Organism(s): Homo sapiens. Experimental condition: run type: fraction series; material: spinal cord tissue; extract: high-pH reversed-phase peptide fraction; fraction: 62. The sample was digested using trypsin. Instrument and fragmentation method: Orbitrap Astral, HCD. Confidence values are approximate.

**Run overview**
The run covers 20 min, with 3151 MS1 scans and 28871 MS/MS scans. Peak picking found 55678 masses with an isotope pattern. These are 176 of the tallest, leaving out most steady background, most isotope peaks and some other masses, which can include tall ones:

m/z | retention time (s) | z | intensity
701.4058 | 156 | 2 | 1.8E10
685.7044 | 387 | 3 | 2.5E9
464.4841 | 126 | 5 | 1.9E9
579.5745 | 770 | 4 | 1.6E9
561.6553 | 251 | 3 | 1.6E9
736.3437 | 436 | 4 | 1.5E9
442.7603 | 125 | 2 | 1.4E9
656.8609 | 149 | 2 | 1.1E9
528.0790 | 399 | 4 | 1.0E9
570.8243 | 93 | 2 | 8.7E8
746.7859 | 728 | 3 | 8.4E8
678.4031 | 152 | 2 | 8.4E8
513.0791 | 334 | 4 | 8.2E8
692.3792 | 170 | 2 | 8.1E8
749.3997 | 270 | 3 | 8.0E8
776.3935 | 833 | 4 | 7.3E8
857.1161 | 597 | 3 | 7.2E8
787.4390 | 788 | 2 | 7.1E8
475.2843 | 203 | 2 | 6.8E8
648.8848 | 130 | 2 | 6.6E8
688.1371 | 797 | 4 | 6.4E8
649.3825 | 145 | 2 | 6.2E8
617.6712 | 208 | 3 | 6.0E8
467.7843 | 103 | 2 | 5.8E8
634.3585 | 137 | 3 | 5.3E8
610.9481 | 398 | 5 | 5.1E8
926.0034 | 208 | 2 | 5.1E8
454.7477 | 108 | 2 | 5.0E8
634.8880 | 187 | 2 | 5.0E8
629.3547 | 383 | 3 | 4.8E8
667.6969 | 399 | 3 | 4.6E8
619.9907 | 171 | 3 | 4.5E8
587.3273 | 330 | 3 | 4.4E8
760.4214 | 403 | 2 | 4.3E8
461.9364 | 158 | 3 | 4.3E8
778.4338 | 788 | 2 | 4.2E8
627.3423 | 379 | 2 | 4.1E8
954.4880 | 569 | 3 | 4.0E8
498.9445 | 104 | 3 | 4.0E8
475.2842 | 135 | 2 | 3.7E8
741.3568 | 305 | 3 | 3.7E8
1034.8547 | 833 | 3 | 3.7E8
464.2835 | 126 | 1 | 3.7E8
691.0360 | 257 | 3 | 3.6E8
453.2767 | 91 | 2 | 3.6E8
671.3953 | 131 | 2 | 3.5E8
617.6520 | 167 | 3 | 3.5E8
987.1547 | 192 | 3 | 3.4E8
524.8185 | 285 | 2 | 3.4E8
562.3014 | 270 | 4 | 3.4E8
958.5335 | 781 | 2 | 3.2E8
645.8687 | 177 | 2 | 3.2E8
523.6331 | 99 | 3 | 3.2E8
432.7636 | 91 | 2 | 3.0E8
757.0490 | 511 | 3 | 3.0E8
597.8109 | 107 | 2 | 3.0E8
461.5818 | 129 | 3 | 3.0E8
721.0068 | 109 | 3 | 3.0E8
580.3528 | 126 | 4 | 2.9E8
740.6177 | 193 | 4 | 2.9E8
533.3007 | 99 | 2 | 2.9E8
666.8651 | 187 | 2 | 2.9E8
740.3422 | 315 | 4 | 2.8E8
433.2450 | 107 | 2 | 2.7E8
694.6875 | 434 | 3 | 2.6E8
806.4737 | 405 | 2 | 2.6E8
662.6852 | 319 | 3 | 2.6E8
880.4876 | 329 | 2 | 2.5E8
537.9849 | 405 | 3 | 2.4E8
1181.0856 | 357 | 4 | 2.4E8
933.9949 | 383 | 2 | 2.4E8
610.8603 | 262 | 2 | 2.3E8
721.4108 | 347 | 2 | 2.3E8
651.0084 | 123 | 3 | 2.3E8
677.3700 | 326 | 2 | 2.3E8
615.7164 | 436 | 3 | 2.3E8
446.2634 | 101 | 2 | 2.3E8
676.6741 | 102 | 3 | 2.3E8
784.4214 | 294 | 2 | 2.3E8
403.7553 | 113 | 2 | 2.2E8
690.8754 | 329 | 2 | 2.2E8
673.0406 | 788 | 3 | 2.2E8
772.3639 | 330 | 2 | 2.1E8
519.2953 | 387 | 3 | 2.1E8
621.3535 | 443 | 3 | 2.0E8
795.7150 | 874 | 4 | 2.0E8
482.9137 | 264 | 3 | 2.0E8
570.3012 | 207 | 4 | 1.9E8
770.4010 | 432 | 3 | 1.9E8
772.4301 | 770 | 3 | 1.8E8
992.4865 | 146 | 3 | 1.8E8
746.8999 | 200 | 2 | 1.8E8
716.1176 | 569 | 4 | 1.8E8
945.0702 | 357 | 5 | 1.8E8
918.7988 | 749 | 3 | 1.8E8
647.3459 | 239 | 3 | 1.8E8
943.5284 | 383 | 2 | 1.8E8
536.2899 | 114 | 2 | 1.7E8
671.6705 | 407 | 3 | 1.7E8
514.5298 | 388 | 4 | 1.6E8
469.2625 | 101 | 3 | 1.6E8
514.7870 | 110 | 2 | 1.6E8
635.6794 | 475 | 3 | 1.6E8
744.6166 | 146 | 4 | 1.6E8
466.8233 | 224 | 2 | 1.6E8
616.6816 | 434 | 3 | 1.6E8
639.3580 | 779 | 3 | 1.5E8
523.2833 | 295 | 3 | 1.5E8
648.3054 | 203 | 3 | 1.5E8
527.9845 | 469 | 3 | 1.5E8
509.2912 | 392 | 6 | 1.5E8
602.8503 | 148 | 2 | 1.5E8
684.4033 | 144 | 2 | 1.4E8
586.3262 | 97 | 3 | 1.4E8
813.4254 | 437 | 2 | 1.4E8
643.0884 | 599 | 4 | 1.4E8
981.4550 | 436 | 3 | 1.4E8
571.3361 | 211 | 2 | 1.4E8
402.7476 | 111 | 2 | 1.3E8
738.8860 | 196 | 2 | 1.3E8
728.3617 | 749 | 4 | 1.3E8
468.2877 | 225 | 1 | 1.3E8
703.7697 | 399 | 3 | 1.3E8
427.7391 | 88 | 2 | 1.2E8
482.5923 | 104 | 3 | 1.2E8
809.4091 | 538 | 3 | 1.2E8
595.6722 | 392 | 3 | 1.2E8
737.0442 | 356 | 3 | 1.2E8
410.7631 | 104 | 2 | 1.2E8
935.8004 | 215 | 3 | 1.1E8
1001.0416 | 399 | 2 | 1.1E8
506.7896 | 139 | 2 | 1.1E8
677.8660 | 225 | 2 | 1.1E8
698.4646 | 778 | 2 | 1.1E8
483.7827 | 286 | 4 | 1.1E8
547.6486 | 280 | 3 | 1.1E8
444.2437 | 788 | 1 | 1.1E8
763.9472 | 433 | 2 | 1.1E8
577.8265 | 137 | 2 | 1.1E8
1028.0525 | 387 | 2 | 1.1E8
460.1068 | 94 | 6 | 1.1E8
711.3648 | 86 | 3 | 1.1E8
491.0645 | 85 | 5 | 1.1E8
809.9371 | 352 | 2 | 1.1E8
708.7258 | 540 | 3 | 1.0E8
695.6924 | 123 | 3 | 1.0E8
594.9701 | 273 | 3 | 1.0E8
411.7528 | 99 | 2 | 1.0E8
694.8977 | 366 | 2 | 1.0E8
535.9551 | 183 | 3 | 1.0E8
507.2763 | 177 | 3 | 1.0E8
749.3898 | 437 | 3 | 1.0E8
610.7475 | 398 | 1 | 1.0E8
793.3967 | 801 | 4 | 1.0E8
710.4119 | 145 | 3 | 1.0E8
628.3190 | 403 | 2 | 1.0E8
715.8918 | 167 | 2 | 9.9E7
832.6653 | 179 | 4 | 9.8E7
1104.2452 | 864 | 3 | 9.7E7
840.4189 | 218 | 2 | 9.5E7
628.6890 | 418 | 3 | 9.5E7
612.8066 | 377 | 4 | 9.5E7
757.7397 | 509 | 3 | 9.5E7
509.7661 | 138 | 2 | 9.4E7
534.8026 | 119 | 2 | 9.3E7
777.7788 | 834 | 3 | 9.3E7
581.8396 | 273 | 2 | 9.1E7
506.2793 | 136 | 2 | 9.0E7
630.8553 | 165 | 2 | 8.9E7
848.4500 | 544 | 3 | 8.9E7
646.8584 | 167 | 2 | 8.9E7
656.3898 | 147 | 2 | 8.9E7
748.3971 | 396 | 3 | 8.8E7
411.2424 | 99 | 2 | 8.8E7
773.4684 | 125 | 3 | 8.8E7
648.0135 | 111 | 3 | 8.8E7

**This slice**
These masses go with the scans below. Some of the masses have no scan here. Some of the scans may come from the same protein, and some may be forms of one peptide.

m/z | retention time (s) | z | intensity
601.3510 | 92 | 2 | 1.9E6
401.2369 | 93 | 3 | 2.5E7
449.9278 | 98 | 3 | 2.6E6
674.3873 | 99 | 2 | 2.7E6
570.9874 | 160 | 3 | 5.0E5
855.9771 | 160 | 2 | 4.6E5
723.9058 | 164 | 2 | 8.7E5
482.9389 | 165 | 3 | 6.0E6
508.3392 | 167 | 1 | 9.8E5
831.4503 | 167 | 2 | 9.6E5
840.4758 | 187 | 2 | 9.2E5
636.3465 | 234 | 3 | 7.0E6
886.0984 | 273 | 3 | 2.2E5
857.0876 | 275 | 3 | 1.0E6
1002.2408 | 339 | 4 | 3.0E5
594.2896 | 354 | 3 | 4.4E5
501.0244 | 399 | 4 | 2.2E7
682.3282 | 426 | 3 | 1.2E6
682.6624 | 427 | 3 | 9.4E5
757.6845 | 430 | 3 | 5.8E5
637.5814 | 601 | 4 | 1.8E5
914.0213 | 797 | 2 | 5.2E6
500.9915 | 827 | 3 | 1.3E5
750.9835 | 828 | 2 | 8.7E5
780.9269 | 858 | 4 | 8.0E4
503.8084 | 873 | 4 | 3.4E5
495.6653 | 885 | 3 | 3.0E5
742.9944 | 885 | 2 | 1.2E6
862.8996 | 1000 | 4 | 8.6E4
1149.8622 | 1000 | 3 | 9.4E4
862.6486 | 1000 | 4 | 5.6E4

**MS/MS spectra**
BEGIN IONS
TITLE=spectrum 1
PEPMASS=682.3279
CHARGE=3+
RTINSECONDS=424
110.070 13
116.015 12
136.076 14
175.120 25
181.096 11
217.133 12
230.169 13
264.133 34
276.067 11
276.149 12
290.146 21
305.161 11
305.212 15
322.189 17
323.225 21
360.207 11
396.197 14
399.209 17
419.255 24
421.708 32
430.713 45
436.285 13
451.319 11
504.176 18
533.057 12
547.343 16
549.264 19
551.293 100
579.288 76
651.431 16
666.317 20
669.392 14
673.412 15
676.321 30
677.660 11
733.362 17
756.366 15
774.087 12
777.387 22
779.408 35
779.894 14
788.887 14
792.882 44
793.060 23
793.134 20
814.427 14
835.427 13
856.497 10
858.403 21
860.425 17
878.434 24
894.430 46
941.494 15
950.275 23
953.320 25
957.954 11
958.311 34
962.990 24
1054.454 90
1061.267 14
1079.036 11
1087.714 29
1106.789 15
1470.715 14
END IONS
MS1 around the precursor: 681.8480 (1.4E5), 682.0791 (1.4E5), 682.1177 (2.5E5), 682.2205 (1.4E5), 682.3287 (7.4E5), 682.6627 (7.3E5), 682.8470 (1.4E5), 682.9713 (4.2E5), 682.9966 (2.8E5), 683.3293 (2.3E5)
Call: [TMTpro]-NC[Carbamidomethyl]PTTIC[Carbamidomethyl]DLDTQFR - firm, 99%
Fragment matches: 175.120 = y1, 276.149 = y4 2+, 305.161 = y2-NH3, 305.212 = whole tag, 322.189 = y2, 419.255 = b1, 504.176 = int C[Carbamidomethyl]DLD, 551.293 = y4, 579.288 = b2, 666.317 = y5, 676.321 = parent-H2O 3+, 777.387 = b4, 779.408 = y6, 860.425 = b5-H2O, 878.434 = b5, 894.430 = y7, 1054.454 = y8

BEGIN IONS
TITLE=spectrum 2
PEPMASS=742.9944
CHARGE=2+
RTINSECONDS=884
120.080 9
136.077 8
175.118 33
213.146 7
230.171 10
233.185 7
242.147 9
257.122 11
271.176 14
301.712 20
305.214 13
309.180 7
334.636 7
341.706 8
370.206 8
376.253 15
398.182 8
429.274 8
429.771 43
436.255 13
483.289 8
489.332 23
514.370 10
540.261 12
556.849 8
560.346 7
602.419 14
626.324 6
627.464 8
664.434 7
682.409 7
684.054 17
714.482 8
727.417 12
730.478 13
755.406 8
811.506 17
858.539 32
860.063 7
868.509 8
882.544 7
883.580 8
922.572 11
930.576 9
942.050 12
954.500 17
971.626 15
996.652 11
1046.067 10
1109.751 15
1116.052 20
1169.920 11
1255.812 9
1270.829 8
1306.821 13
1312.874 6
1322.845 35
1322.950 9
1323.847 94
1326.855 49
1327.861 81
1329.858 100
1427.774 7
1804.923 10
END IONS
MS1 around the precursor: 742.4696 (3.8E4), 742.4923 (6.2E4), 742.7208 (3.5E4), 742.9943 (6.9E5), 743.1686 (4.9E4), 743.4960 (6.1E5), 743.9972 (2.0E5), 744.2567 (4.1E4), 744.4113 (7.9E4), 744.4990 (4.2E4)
Call: [TMTpro]-AILQQILLLR - firm, 99%
Fragment matches: 175.118 = y1, 271.176 = y2-NH3, 305.214 = whole tag, 376.253 = b1, 489.332 = b2, 514.370 = y4, 602.419 = b3, 627.464 = y5, 730.478 = b4, 858.539 = b5, 883.580 = y7, 971.626 = b6, 996.652 = y8, 1109.751 = y9

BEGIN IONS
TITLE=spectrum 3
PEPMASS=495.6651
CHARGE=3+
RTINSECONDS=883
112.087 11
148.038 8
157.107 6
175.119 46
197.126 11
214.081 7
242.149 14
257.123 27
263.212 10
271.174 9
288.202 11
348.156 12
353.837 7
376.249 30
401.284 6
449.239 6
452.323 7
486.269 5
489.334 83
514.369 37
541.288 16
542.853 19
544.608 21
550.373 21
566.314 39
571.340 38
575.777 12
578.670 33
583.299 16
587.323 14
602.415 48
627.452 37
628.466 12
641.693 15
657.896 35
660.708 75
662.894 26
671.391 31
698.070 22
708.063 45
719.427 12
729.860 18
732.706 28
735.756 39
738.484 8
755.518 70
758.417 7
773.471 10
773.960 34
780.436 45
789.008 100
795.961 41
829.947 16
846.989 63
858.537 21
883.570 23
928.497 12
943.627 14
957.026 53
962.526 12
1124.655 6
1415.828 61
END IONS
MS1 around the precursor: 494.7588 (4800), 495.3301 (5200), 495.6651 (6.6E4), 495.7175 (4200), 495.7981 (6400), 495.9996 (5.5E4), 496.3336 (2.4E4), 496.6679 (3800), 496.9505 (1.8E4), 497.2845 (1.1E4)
The same neutral mass as scan 2, at another charge and at about the same time. Shared peaks include that scan's b1, b2, b3, b5, y1, y4, y5 and y7.
Call: [TMTpro]-AILQQILLLR - firm, 99%
Fragment matches: 112.087 = imm R-NH3, 157.107 = y1-H2O, 175.119 = y1, 271.174 = y2-NH3, 288.202 = y2, 376.249 = b1, 401.284 = y3, 489.334 = b2, 514.369 = y4, 602.415 = b3, 627.452 = y5, 738.484 = y6-NH3, 755.518 = y6, 858.537 = b5, 883.570 = y7

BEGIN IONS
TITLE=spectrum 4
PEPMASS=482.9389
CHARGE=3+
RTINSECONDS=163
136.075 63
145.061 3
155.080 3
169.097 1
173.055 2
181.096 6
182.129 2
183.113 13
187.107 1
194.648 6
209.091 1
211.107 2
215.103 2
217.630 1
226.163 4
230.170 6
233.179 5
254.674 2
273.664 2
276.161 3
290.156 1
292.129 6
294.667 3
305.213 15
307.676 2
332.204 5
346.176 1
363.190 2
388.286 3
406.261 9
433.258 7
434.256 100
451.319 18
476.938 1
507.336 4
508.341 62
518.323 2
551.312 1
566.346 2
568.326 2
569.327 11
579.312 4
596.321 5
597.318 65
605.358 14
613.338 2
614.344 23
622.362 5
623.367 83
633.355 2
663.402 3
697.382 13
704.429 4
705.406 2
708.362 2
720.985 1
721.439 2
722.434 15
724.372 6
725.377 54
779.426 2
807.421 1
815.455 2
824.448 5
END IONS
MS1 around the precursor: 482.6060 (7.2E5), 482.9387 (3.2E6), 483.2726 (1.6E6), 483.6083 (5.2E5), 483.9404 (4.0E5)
Call: [TMTpro]-EYQVN[Deamidated]GK[TMTpro] - firm, 99%
Fragment matches: 136.075 = imm Y, 145.061 = int N[Deamidated]G-CO, 173.055 = int N[Deamidated]G, 187.107 = int VN[Deamidated]-CO, 215.103 = int VN[Deamidated], 226.163 = y1 2+, 254.674 = y2 2+, 292.129 = int YQ, 305.213 = whole tag, 406.261 = a1, 434.256 = b1, 451.319 = y1, 476.938 = parent-H2O 3+, 508.341 = y2, 569.327 = a2, 579.312 = b2-H2O, 597.318 = b2, 605.358 = y3-H2O, 623.367 = y3, 697.382 = a3, 704.429 = y4-H2O, 705.406 = y4-NH3, 722.434 = y4, 725.377 = b3, 807.421 = b4-NH3, 824.448 = b4

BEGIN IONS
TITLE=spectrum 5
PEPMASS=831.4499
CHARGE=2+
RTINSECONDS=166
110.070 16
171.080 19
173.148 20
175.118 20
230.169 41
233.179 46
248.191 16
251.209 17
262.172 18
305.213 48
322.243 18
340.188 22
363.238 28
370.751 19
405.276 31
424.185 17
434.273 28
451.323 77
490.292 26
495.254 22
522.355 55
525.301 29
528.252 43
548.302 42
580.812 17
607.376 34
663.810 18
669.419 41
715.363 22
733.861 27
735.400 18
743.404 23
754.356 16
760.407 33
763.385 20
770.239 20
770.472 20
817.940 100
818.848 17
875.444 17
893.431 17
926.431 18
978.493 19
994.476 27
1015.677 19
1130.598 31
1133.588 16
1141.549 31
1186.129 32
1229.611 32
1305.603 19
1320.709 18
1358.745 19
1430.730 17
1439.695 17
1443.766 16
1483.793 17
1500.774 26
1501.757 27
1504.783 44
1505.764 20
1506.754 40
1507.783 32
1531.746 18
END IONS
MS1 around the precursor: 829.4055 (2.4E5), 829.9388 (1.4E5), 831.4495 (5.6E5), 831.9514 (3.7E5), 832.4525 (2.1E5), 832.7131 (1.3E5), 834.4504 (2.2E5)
Call: [TMTpro]-QGGESETFAK[TMTpro] - firm, 99%
Fragment matches: 305.213 = whole tag, 405.276 = a1, 451.323 = y1, 490.292 = b2, 522.355 = y2, 669.419 = y3, 763.385 = b5, 770.472 = y4, 1229.611 = y9

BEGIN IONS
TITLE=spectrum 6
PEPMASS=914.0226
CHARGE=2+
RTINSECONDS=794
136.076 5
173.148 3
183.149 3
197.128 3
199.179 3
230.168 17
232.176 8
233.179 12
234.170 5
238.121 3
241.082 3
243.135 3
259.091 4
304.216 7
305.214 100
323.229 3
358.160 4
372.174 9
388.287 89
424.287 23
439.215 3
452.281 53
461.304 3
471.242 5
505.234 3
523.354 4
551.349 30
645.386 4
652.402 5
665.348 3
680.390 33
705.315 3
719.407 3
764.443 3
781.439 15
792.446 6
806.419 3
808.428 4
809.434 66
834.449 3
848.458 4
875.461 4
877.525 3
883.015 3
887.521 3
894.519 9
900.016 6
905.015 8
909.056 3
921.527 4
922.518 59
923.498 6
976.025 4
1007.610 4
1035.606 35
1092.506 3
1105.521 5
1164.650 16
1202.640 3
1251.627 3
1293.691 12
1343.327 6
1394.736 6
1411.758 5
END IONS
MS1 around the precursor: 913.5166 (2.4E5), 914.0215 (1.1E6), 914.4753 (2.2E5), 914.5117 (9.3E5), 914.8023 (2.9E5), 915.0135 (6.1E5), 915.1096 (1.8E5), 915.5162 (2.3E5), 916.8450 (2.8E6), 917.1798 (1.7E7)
Call: none found

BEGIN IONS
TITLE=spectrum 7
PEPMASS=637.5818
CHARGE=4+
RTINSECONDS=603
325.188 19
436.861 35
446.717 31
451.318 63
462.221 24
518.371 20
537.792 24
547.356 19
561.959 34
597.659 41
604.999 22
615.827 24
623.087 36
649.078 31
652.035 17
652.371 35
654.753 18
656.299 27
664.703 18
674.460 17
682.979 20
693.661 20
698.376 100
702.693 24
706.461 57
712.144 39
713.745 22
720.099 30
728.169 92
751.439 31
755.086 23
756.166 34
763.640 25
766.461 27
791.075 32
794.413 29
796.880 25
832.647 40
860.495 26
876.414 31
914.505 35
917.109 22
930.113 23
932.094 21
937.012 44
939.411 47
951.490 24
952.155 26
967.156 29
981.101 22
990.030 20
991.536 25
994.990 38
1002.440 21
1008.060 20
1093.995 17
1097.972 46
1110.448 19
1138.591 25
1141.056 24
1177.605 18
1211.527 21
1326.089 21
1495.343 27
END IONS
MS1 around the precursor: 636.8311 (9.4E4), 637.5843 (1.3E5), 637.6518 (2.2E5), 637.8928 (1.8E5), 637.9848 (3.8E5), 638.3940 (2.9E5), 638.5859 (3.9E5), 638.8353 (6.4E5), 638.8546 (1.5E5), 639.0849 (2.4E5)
Call: [TMTpro]-TEDNQSSEMQLTIDSLK[TMTpro] - tentative, 60%
Fragment matches: 451.318 = y1, 766.461 = y4

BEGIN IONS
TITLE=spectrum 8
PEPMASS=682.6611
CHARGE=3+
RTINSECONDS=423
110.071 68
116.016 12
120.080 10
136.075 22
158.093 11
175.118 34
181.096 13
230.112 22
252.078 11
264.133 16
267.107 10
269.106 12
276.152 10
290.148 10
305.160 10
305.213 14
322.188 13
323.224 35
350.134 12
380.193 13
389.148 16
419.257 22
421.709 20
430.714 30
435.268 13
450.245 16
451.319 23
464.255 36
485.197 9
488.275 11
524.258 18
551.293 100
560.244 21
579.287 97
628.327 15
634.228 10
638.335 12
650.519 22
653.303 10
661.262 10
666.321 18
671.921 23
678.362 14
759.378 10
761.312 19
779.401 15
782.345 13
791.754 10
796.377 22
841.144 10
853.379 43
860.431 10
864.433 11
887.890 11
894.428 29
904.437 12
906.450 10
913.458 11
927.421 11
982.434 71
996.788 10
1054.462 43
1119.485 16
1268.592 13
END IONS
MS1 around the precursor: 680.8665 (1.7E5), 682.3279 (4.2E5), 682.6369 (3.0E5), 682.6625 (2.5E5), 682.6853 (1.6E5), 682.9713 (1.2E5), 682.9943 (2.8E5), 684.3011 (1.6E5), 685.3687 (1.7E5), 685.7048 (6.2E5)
Call: [TMTpro]-NC[Carbamidomethyl]PTTIC[Carbamidomethyl]DLDTQFR picked at isotope +1 - firm, 99%
Fragment matches: 120.080 = imm F, 158.093 = y1-NH3, 175.118 = y1, 276.152 = y4 2+, 305.160 = y2-NH3, 305.213 = whole tag, 322.188 = y2, 389.148 = int IC[Carbamidomethyl]D, 419.257 = b1, 450.245 = y3, 551.293 = y4, 579.287 = b2, 666.321 = y5, 759.378 = b4-H2O, 779.401 = y6, 860.431 = b5-H2O, 894.428 = y7, 1054.462 = y8, 1268.592 = y10

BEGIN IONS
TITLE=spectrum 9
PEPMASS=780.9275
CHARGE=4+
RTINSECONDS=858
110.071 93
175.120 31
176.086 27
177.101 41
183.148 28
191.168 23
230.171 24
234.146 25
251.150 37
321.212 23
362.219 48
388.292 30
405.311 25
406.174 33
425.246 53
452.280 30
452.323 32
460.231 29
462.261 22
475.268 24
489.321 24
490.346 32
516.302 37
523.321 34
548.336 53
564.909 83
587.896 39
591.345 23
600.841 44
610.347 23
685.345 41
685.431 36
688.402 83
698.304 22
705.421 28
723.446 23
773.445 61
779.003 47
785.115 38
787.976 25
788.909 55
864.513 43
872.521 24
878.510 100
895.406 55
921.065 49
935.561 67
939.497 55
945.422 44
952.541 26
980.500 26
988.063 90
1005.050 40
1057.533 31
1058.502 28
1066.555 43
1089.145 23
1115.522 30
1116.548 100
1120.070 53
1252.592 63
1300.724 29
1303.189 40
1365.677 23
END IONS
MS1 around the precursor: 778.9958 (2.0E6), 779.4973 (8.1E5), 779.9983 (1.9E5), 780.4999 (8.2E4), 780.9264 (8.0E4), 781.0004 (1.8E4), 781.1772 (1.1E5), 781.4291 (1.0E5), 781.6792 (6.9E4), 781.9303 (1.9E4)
Call: [TMTpro]-FASLAGFDK[TMTpro]PILHGLC[Carbamidomethyl]TFGFSAR - firm, 99%
Fragment matches: 110.071 = imm H, 175.120 = y1, 452.280 = b1, 523.321 = b2, 610.347 = b3, 688.402 = b14 3+, 705.421 = b4-H2O, 723.446 = b4, 773.445 = b9 2+, 878.510 = b11 2+, 945.422 = y8, 1058.502 = y9, 1115.522 = y10, 1252.592 = y11, 1365.677 = y12

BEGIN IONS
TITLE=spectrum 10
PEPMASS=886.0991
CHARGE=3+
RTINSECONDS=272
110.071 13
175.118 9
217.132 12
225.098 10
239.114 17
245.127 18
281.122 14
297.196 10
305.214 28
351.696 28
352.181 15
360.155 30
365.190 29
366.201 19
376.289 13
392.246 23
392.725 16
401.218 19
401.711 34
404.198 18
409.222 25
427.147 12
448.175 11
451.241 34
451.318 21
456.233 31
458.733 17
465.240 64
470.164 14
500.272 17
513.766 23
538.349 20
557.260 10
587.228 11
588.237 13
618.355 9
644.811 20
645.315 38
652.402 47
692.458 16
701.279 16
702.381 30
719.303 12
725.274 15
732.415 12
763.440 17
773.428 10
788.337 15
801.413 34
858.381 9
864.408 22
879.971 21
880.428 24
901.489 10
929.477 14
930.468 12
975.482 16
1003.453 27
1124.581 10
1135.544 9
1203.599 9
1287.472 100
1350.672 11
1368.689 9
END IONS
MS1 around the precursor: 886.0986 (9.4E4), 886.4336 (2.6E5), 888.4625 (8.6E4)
Call: [TMTpro]-SNSHAQPFDFPDDNQNSK[TMTpro] - good, 85%
Fragment matches: 110.071 = imm H, 305.214 = whole tag, 360.155 = int PFD, 392.246 = b1, 401.218 = b5 2+, 451.318 = y1, 456.233 = b6-H2O 2+, 465.240 = b6 2+, 513.766 = b7 2+, 538.349 = y2, 644.811 = b9 2+, 652.402 = y3, 719.303 = int PFDFPD, 801.413 = b5, 864.408 = y12 2+, 880.428 = parent-NH3 3+, 929.477 = b6, 1203.599 = y8-H2O, 1350.672 = y9-H2O, 1368.689 = y9

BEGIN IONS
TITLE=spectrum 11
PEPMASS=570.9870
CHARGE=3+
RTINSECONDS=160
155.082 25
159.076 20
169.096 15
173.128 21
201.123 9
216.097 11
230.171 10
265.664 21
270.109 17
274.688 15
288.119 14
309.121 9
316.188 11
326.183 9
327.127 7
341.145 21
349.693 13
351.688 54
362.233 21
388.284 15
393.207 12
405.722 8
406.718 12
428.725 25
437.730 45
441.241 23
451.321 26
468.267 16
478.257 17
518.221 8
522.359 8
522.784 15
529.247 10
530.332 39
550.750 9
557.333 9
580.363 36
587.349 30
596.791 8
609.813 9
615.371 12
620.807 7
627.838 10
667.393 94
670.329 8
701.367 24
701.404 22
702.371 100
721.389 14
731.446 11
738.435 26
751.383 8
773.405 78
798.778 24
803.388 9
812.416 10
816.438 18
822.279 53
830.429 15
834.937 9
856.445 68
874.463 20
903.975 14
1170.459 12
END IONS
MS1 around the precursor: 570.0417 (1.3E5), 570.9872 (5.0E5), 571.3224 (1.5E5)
Call: [TMTpro]-GPAGDATVASEK[TMTpro] - firm, 99%
Fragment matches: 270.109 = int DAT-H2O, 288.119 = int DAT, 341.145 = int PAGD, 362.233 = b1, 451.321 = y1, 530.332 = b3, 580.363 = y2, 587.349 = b4, 667.393 = y3, 702.371 = b5, 738.435 = y4, 773.405 = b6, 856.445 = b7-H2O, 874.463 = b7

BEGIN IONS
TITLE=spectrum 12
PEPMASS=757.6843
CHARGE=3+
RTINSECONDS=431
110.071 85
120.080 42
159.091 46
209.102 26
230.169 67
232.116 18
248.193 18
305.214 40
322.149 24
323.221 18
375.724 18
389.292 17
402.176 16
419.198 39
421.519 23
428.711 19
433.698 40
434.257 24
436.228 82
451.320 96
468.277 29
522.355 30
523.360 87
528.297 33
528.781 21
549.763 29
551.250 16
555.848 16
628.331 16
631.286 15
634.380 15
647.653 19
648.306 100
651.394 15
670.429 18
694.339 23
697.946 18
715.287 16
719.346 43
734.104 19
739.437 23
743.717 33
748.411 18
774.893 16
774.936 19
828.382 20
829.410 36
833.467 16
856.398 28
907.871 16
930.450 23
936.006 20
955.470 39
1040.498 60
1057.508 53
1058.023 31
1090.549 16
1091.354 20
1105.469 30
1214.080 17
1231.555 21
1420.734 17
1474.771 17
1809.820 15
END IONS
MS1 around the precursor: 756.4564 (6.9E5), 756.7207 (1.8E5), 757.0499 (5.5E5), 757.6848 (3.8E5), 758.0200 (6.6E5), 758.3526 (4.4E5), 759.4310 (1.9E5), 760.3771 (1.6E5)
Call: [TMTpro]-YMTETWDPSHAPDNFR - firm, 99%
Fragment matches: 110.071 = imm H, 120.080 = imm F, 159.091 = imm W, 305.214 = whole tag, 322.149 = int PSH, 419.198 = y3-NH3, 428.711 = y7 2+, 436.228 = y3, 468.277 = b1, 551.250 = y4, 631.286 = y5-NH3, 648.306 = y5, 719.346 = y6, 829.410 = b4, 856.398 = y7, 930.450 = b5, 1040.498 = y9, 1231.555 = b7

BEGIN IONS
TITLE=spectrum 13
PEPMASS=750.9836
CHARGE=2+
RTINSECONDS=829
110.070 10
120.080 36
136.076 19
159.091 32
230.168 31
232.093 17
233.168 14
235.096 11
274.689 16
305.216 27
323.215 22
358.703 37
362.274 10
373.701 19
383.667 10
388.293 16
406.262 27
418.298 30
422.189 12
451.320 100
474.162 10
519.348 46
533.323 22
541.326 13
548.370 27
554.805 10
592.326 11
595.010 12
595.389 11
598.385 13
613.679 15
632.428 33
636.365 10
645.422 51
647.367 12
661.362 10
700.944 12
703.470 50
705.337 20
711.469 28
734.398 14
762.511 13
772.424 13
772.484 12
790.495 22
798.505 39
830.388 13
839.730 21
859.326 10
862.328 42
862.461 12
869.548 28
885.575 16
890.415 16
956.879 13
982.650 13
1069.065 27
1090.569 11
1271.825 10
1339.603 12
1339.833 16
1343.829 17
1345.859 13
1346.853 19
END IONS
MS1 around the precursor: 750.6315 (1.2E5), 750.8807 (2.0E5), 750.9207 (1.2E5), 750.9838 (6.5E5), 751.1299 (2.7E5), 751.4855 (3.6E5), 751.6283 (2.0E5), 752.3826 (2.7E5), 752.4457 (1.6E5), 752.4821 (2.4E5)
Call: [TMTpro]-TLLASLFK[TMTpro] - firm, 99%
Fragment matches: 120.080 = imm F, 305.216 = whole tag, 406.262 = b1, 451.320 = y1, 519.348 = b2, 598.385 = y2, 632.428 = b3, 703.470 = b4, 711.469 = y3, 772.484 = b5-H2O, 790.495 = b5, 798.505 = y4, 869.548 = y5, 885.575 = b6-H2O

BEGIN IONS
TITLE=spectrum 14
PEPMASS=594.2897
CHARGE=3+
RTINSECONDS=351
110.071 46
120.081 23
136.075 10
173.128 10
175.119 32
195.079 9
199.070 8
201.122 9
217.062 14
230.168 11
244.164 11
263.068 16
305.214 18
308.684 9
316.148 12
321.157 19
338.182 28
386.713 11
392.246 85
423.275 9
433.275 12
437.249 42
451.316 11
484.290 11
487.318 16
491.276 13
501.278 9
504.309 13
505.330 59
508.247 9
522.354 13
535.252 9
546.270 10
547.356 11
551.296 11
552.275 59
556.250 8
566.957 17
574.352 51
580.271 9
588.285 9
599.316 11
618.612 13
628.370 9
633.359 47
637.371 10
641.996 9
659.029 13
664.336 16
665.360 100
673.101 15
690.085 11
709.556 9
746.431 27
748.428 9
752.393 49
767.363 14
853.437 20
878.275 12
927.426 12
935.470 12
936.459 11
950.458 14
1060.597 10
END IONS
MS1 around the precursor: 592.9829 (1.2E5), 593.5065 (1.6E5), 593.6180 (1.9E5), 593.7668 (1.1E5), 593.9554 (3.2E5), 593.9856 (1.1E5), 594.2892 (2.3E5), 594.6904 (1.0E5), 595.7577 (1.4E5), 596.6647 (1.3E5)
Call: [TMTpro]-SLC[Carbamidomethyl]M[Oxidation]DTSLDVYR picked at isotope +1 - firm, 99%
Fragment matches: 136.075 = imm Y, 173.128 = int SL-CO, 175.119 = y1, 201.122 = int SL, 263.068 = int M[Oxidation]D, 305.214 = whole tag, 316.148 = int SLD, 321.157 = y2-NH3, 338.182 = y2, 392.246 = b1, 437.249 = y3, 487.318 = b2-H2O, 505.330 = b2, 535.252 = y4-NH3, 552.275 = y4, 588.285 = parent-NH3 3+, 637.371 = a3, 665.360 = b3, 752.393 = y6, 853.437 = y7, 927.426 = b5, 950.458 = y8-H2O

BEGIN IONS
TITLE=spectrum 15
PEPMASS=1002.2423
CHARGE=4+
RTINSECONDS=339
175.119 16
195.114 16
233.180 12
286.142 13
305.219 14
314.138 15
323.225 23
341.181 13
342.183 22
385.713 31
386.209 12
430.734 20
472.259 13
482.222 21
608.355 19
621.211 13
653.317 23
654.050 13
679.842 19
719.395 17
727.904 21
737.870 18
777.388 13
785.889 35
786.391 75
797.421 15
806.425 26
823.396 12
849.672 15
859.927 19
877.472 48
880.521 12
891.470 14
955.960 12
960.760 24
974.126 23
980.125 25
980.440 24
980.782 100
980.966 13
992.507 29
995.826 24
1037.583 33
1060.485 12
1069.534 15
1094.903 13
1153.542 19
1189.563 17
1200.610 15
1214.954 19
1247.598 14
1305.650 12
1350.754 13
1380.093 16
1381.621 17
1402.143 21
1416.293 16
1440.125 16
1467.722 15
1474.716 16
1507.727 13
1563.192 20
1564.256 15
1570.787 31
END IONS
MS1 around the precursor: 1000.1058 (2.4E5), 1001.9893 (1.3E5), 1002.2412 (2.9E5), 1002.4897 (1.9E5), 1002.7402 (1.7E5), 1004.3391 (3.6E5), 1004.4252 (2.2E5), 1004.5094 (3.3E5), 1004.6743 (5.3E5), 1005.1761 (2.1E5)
Call: [TMTpro]-AGQGTSAPPEASPTAAPESSTSFPPAPTSGMSHPPPAAR picked at isotope +2 - tentative, 60%
Fragment matches: 175.119 = y1, 286.142 = int SPT, 341.181 = int PTAA, 342.183 = int FPP, 482.222 = int PPEAS, 608.355 = y6, 653.317 = y13 2+, 679.842 = y14-H2O 2+, 719.395 = b5, 777.388 = y16-NH3 2+, 785.889 = y16 2+, 786.391 = y16 2+ iso1, 806.425 = b6, 877.472 = b7, 1153.542 = y23 2+, 1200.610 = b10, 1305.650 = y13, 1564.256 = y32 2+, 1570.787 = y16

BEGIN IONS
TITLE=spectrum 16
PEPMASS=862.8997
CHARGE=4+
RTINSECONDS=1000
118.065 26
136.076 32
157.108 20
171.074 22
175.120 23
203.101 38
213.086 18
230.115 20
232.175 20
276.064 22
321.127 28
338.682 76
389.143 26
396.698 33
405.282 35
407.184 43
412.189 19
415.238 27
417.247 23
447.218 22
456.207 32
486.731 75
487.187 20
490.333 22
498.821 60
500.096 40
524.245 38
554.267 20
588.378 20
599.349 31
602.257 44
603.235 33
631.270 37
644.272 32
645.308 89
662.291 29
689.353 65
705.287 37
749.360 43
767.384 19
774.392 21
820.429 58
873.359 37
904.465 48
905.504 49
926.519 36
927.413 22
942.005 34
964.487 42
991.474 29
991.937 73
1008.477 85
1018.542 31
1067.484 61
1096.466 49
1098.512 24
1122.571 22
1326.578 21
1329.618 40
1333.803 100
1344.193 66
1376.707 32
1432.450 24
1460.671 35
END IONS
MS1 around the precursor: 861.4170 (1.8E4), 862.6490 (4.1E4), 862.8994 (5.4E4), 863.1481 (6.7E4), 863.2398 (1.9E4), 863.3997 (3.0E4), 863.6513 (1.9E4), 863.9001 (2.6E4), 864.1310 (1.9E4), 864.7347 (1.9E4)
Call: [TMTpro]-EEDAASTLVTGSEYETMLTEIMSMGYER picked at isotope +1 - good, 90%
Fragment matches: 136.076 = imm Y, 157.108 = y1-H2O, 175.120 = y1, 524.245 = y4, 749.360 = b4, 873.359 = y7, 927.413 = y15 2+, 991.937 = y16 2+, 1008.477 = b7, 1329.618 = y11, 1460.671 = y12

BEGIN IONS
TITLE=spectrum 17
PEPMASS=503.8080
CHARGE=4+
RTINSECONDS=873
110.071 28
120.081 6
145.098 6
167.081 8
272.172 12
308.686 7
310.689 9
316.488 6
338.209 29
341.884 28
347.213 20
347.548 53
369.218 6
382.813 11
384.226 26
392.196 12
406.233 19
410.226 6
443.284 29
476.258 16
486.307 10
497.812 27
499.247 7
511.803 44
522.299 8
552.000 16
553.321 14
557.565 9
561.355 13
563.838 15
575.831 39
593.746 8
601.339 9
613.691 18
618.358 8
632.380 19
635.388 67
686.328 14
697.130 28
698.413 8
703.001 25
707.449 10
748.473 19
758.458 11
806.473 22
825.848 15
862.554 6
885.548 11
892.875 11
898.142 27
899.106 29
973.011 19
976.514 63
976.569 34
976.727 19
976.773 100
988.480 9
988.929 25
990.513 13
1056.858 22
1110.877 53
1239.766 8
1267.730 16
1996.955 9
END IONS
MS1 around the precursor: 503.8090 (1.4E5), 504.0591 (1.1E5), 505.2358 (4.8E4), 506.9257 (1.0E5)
Call: [TMTpro]-RVDPLHQLILLFSR picked at isotope +1 - firm, 99%
Fragment matches: 110.071 = imm H, 120.081 = imm F, 338.209 = b3 2+, 384.226 = b7 3+, 392.196 = y3-NH3, 443.284 = b5 2+, 476.258 = int PLHQ, 486.307 = y8-H2O 2+, 511.803 = b6 2+, 522.299 = y4, 563.838 = y9 2+, 575.831 = b7 2+, 618.358 = y5-NH3, 632.380 = b8 2+, 635.388 = y5, 748.473 = y6, 885.548 = b5, 1239.766 = y10

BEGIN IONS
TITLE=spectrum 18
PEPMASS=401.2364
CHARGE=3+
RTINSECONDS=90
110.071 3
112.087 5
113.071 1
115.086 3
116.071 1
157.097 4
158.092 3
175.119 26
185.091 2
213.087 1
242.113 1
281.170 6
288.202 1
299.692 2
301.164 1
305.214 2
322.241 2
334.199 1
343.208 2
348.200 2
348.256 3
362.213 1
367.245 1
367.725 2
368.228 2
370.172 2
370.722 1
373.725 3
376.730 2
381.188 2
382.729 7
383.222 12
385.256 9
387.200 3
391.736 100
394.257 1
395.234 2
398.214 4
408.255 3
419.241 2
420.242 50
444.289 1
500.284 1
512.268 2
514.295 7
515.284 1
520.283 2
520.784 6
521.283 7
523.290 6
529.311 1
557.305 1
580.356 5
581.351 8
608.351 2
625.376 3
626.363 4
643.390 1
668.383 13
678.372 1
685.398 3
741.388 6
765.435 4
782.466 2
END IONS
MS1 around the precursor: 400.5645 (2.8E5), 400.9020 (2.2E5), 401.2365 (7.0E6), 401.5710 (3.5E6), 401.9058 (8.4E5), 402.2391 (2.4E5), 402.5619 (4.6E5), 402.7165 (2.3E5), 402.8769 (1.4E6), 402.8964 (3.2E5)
Call: [TMTpro]-DPSGRPLR - firm, 99%
Fragment matches: 112.087 = imm R-NH3, 157.097 = int PS-CO, 158.092 = y1-NH3, 175.119 = y1, 185.091 = int PS, 242.113 = int PSG, 288.202 = y2, 299.692 = y5 2+, 301.164 = int SGR, 305.214 = whole tag, 334.199 = y6-H2O 2+, 343.208 = y6 2+, 367.245 = y3-H2O, 368.228 = y3-NH3, 382.729 = y7-H2O 2+, 383.222 = y7-NH3 2+, 385.256 = y3, 391.736 = y7 2+, 395.234 = parent-H2O 3+, 398.214 = int PSGR, 420.242 = b1, 514.295 = b7 2+, 581.351 = y5-NH3, 608.351 = int PSGRPL, 668.383 = y6-NH3, 685.398 = y6, 765.435 = y7-NH3, 782.466 = y7

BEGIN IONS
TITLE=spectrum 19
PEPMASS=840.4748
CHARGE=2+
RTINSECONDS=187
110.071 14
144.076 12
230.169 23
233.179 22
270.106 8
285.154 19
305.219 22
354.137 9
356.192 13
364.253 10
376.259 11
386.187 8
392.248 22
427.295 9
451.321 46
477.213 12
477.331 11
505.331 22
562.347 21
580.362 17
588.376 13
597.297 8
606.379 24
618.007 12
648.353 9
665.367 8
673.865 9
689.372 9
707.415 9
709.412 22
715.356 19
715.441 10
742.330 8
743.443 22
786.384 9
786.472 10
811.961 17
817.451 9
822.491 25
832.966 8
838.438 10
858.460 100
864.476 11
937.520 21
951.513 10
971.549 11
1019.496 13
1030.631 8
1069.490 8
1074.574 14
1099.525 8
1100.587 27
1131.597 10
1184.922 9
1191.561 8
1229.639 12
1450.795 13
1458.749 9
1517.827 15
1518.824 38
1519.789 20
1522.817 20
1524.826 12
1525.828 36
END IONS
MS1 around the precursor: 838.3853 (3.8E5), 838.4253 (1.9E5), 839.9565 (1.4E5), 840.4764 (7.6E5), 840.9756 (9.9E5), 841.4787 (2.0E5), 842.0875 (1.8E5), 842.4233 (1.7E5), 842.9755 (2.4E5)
Call: [TMTpro]-SITHDIEEK[TMTpro] - firm, 99%
Fragment matches: 110.071 = imm H, 364.253 = a1, 392.248 = b1, 451.321 = y1, 477.331 = a2, 505.331 = b2, 562.347 = y2-H2O, 580.362 = y2, 588.376 = b3-H2O, 606.379 = b3, 709.412 = y3, 715.441 = a4, 743.443 = b4, 822.491 = y4, 858.460 = b5, 937.520 = y5, 971.549 = b6, 1074.574 = y6, 1100.587 = b7, 1229.639 = b8

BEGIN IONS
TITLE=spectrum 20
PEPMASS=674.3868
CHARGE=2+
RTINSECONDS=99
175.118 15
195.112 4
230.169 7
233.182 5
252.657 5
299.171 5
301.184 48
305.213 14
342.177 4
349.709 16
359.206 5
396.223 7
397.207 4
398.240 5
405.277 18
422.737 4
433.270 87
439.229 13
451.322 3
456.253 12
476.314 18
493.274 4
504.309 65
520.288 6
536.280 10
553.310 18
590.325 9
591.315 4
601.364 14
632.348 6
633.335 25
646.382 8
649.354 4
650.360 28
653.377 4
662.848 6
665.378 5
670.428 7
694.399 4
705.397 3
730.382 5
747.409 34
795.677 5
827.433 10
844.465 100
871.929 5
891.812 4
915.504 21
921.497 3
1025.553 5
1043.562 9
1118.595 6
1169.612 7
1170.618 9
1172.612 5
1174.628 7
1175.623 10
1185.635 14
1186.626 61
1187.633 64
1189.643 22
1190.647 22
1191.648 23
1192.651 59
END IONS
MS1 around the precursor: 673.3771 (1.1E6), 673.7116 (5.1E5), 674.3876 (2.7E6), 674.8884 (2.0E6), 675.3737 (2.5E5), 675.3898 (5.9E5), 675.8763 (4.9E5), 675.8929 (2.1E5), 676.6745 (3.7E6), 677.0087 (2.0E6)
Call: [TMTpro]-QAPPPPPPSR - firm, 99%
Fragment matches: 175.118 = y1, 195.112 = int PP, 305.213 = whole tag, 342.177 = y3-NH3, 359.206 = y3, 405.277 = a1, 422.737 = y8 2+, 433.270 = b1, 439.229 = y4-NH3, 456.253 = y4, 476.314 = a2, 504.309 = b2, 536.280 = y5-NH3, 553.310 = y5, 601.364 = b3, 632.348 = y6-H2O, 633.335 = y6-NH3, 650.360 = y6, 665.378 = parent-H2O 2+, 730.382 = y7-NH3, 747.409 = y7, 827.433 = y8-NH3, 844.465 = y8, 915.504 = y9

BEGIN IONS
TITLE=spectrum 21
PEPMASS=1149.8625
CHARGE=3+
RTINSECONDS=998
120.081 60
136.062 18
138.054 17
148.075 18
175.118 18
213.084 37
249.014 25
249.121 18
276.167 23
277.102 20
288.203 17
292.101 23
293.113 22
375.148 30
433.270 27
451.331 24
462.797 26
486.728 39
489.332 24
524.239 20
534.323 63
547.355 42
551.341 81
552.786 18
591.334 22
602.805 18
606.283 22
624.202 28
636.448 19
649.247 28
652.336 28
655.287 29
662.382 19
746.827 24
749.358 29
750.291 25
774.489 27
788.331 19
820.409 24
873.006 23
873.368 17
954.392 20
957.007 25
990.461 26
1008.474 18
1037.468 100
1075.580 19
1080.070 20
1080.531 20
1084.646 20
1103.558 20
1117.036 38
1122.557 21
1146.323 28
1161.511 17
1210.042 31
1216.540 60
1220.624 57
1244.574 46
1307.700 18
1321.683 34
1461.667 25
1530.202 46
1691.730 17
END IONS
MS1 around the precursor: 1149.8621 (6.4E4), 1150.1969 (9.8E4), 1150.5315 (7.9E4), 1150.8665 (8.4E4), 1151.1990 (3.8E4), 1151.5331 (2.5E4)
Call: [TMTpro]-EEDAASTLVTGSEYETMLTEIMSMGYER - good, 90%
Fragment matches: 175.118 = y1, 524.239 = y4, 655.287 = y5, 749.358 = b4, 820.409 = b5, 873.368 = y7, 990.461 = b7-H2O, 1008.474 = b7, 1103.558 = b8-H2O, 1216.540 = y10, 1220.624 = b9, 1321.683 = b10

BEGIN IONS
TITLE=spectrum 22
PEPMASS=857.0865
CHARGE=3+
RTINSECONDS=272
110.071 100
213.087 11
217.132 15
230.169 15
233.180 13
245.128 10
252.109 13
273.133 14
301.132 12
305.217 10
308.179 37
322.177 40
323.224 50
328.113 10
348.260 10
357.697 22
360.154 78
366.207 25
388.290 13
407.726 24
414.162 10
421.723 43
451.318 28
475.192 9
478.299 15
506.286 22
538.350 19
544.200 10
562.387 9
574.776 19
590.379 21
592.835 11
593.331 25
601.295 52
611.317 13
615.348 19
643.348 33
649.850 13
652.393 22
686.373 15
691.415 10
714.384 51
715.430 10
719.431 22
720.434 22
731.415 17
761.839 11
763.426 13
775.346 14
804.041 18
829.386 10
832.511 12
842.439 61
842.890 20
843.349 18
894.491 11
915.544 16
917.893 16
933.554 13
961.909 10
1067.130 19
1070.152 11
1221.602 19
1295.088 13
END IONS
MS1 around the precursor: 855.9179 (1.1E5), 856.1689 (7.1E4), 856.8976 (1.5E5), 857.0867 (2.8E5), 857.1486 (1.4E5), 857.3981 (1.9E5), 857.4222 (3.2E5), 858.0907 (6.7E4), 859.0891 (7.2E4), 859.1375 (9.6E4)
Compared with scan 10, the neutral mass is about 87.04 Da lighter. Shared peaks include scan 10's y1, y2 and y3. Shifted by that mass, divided by the ion's charge: scan 10's b5 to 714.384 (b4 here), b5 2+ to 357.697 (b4 2+ here), b6 to 842.439 (b5 here), b6 2+ to 421.723 (b5 2+ here), b9 2+ to 601.295 (b8 2+ here).
Call: [TMTpro]-NSHAQPFDFPDDNQNSK[TMTpro] - firm, 99%
Fragment matches: 110.071 = imm H, 213.087 = int PD, 217.132 = int PF-CO, 245.128 = int PF, 322.177 = b3 2+, 328.113 = int PDD, 357.697 = b4 2+, 360.154 = int PFD, 421.723 = b5 2+, 451.318 = y1, 478.299 = a2, 506.286 = b2, 538.350 = y2, 601.295 = b8 2+, 615.348 = a3, 643.348 = b3, 652.393 = y3, 714.384 = b4, 763.426 = y4-NH3, 829.386 = b12-H2O 2+, 842.439 = b5, 894.491 = y5, 1221.602 = y8

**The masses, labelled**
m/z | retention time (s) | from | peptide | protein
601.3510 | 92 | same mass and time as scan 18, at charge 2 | [TMTpro]-DPSGRPLR | RELA
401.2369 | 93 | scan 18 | [TMTpro]-DPSGRPLR | RELA
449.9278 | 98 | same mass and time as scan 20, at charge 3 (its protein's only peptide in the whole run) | [TMTpro]-QAPPPPPPSR | WASL (rests on one peptide)
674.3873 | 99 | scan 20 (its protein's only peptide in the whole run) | [TMTpro]-QAPPPPPPSR | WASL (rests on one peptide)
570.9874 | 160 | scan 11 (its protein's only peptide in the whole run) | [TMTpro]-GPAGDATVASEK[TMTpro] | SLC1A5 (rests on one peptide)
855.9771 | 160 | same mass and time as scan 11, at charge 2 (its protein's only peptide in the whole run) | [TMTpro]-GPAGDATVASEK[TMTpro] | SLC1A5 (rests on one peptide)
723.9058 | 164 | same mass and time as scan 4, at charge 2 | [TMTpro]-EYQVN[Deamidated]GK[TMTpro] | SEPTIN9 (or a close relative)
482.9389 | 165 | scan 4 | [TMTpro]-EYQVN[Deamidated]GK[TMTpro] | SEPTIN9 (or a close relative)
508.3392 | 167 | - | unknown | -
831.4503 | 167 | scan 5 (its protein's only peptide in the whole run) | [TMTpro]-QGGESETFAK[TMTpro] | SMAD4 (rests on one peptide)
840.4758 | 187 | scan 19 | [TMTpro]-SITHDIEEK[TMTpro] | SEPTIN9
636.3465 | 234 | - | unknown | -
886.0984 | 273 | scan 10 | [TMTpro]-SNSHAQPFDFPDDNQNSK[TMTpro] | GJA1
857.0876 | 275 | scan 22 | [TMTpro]-NSHAQPFDFPDDNQNSK[TMTpro] | GJA1
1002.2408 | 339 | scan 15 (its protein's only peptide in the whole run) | [TMTpro]-AGQGTSAPPEASPTAAPESSTSFPPAPTSGMSHPPPAAR picked at isotope +2 (uncertain) | RAD23A, if the peptide is right (rests on one peptide)
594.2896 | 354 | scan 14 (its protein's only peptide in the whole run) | [TMTpro]-SLC[Carbamidomethyl]M[Oxidation]DTSLDVYR picked at isotope +1 | DHRS7 (rests on one peptide)
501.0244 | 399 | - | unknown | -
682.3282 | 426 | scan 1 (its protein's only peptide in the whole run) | [TMTpro]-NC[Carbamidomethyl]PTTIC[Carbamidomethyl]DLDTQFR | SORL1 (rests on one peptide)
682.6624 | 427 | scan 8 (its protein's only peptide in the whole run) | [TMTpro]-NC[Carbamidomethyl]PTTIC[Carbamidomethyl]DLDTQFR picked at isotope +1 | SORL1 (rests on one peptide)
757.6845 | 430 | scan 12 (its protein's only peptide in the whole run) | [TMTpro]-YMTETWDPSHAPDNFR | SLC12A4 (rests on one peptide)
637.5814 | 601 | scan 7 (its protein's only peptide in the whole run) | [TMTpro]-TEDNQSSEMQLTIDSLK[TMTpro] (uncertain) | FAM169A, if the peptide is right (rests on one peptide)
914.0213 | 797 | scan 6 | unknown | -
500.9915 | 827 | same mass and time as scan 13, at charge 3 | [TMTpro]-TLLASLFK[TMTpro] | TRNT1
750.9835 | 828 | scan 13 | [TMTpro]-TLLASLFK[TMTpro] | TRNT1
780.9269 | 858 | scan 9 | [TMTpro]-FASLAGFDK[TMTpro]PILHGLC[Carbamidomethyl]TFGFSAR | HSD17B4
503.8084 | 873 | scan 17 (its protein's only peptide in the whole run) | [TMTpro]-RVDPLHQLILLFSR picked at isotope +1 | RYR2 (rests on one peptide)
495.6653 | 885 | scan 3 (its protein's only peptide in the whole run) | [TMTpro]-AILQQILLLR | TBC1D1 (rests on one peptide)
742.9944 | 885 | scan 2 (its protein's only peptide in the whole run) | [TMTpro]-AILQQILLLR | TBC1D1 (rests on one peptide)
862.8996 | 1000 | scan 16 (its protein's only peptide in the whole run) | [TMTpro]-EEDAASTLVTGSEYETMLTEIMSMGYER picked at isotope +1 | RAD23A (rests on one peptide)
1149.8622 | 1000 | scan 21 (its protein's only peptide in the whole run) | [TMTpro]-EEDAASTLVTGSEYETMLTEIMSMGYER | RAD23A (rests on one peptide)
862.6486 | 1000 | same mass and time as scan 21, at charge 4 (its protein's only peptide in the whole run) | [TMTpro]-EEDAASTLVTGSEYETMLTEIMSMGYER | RAD23A (rests on one peptide)

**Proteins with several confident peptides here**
- Scans 4 and 19: 2 peptides of Septin-9 (SEPTIN9, Q9UHD8). These scans cover residues 344-352 and 505-511 of its 586 residues. 1 of the peptides could also come from a close relative.
- Scans 10 and 22: 2 peptides of Gap junction alpha-1 protein (GJA1, P17302). These scans cover residues 328-345 of its 382 residues.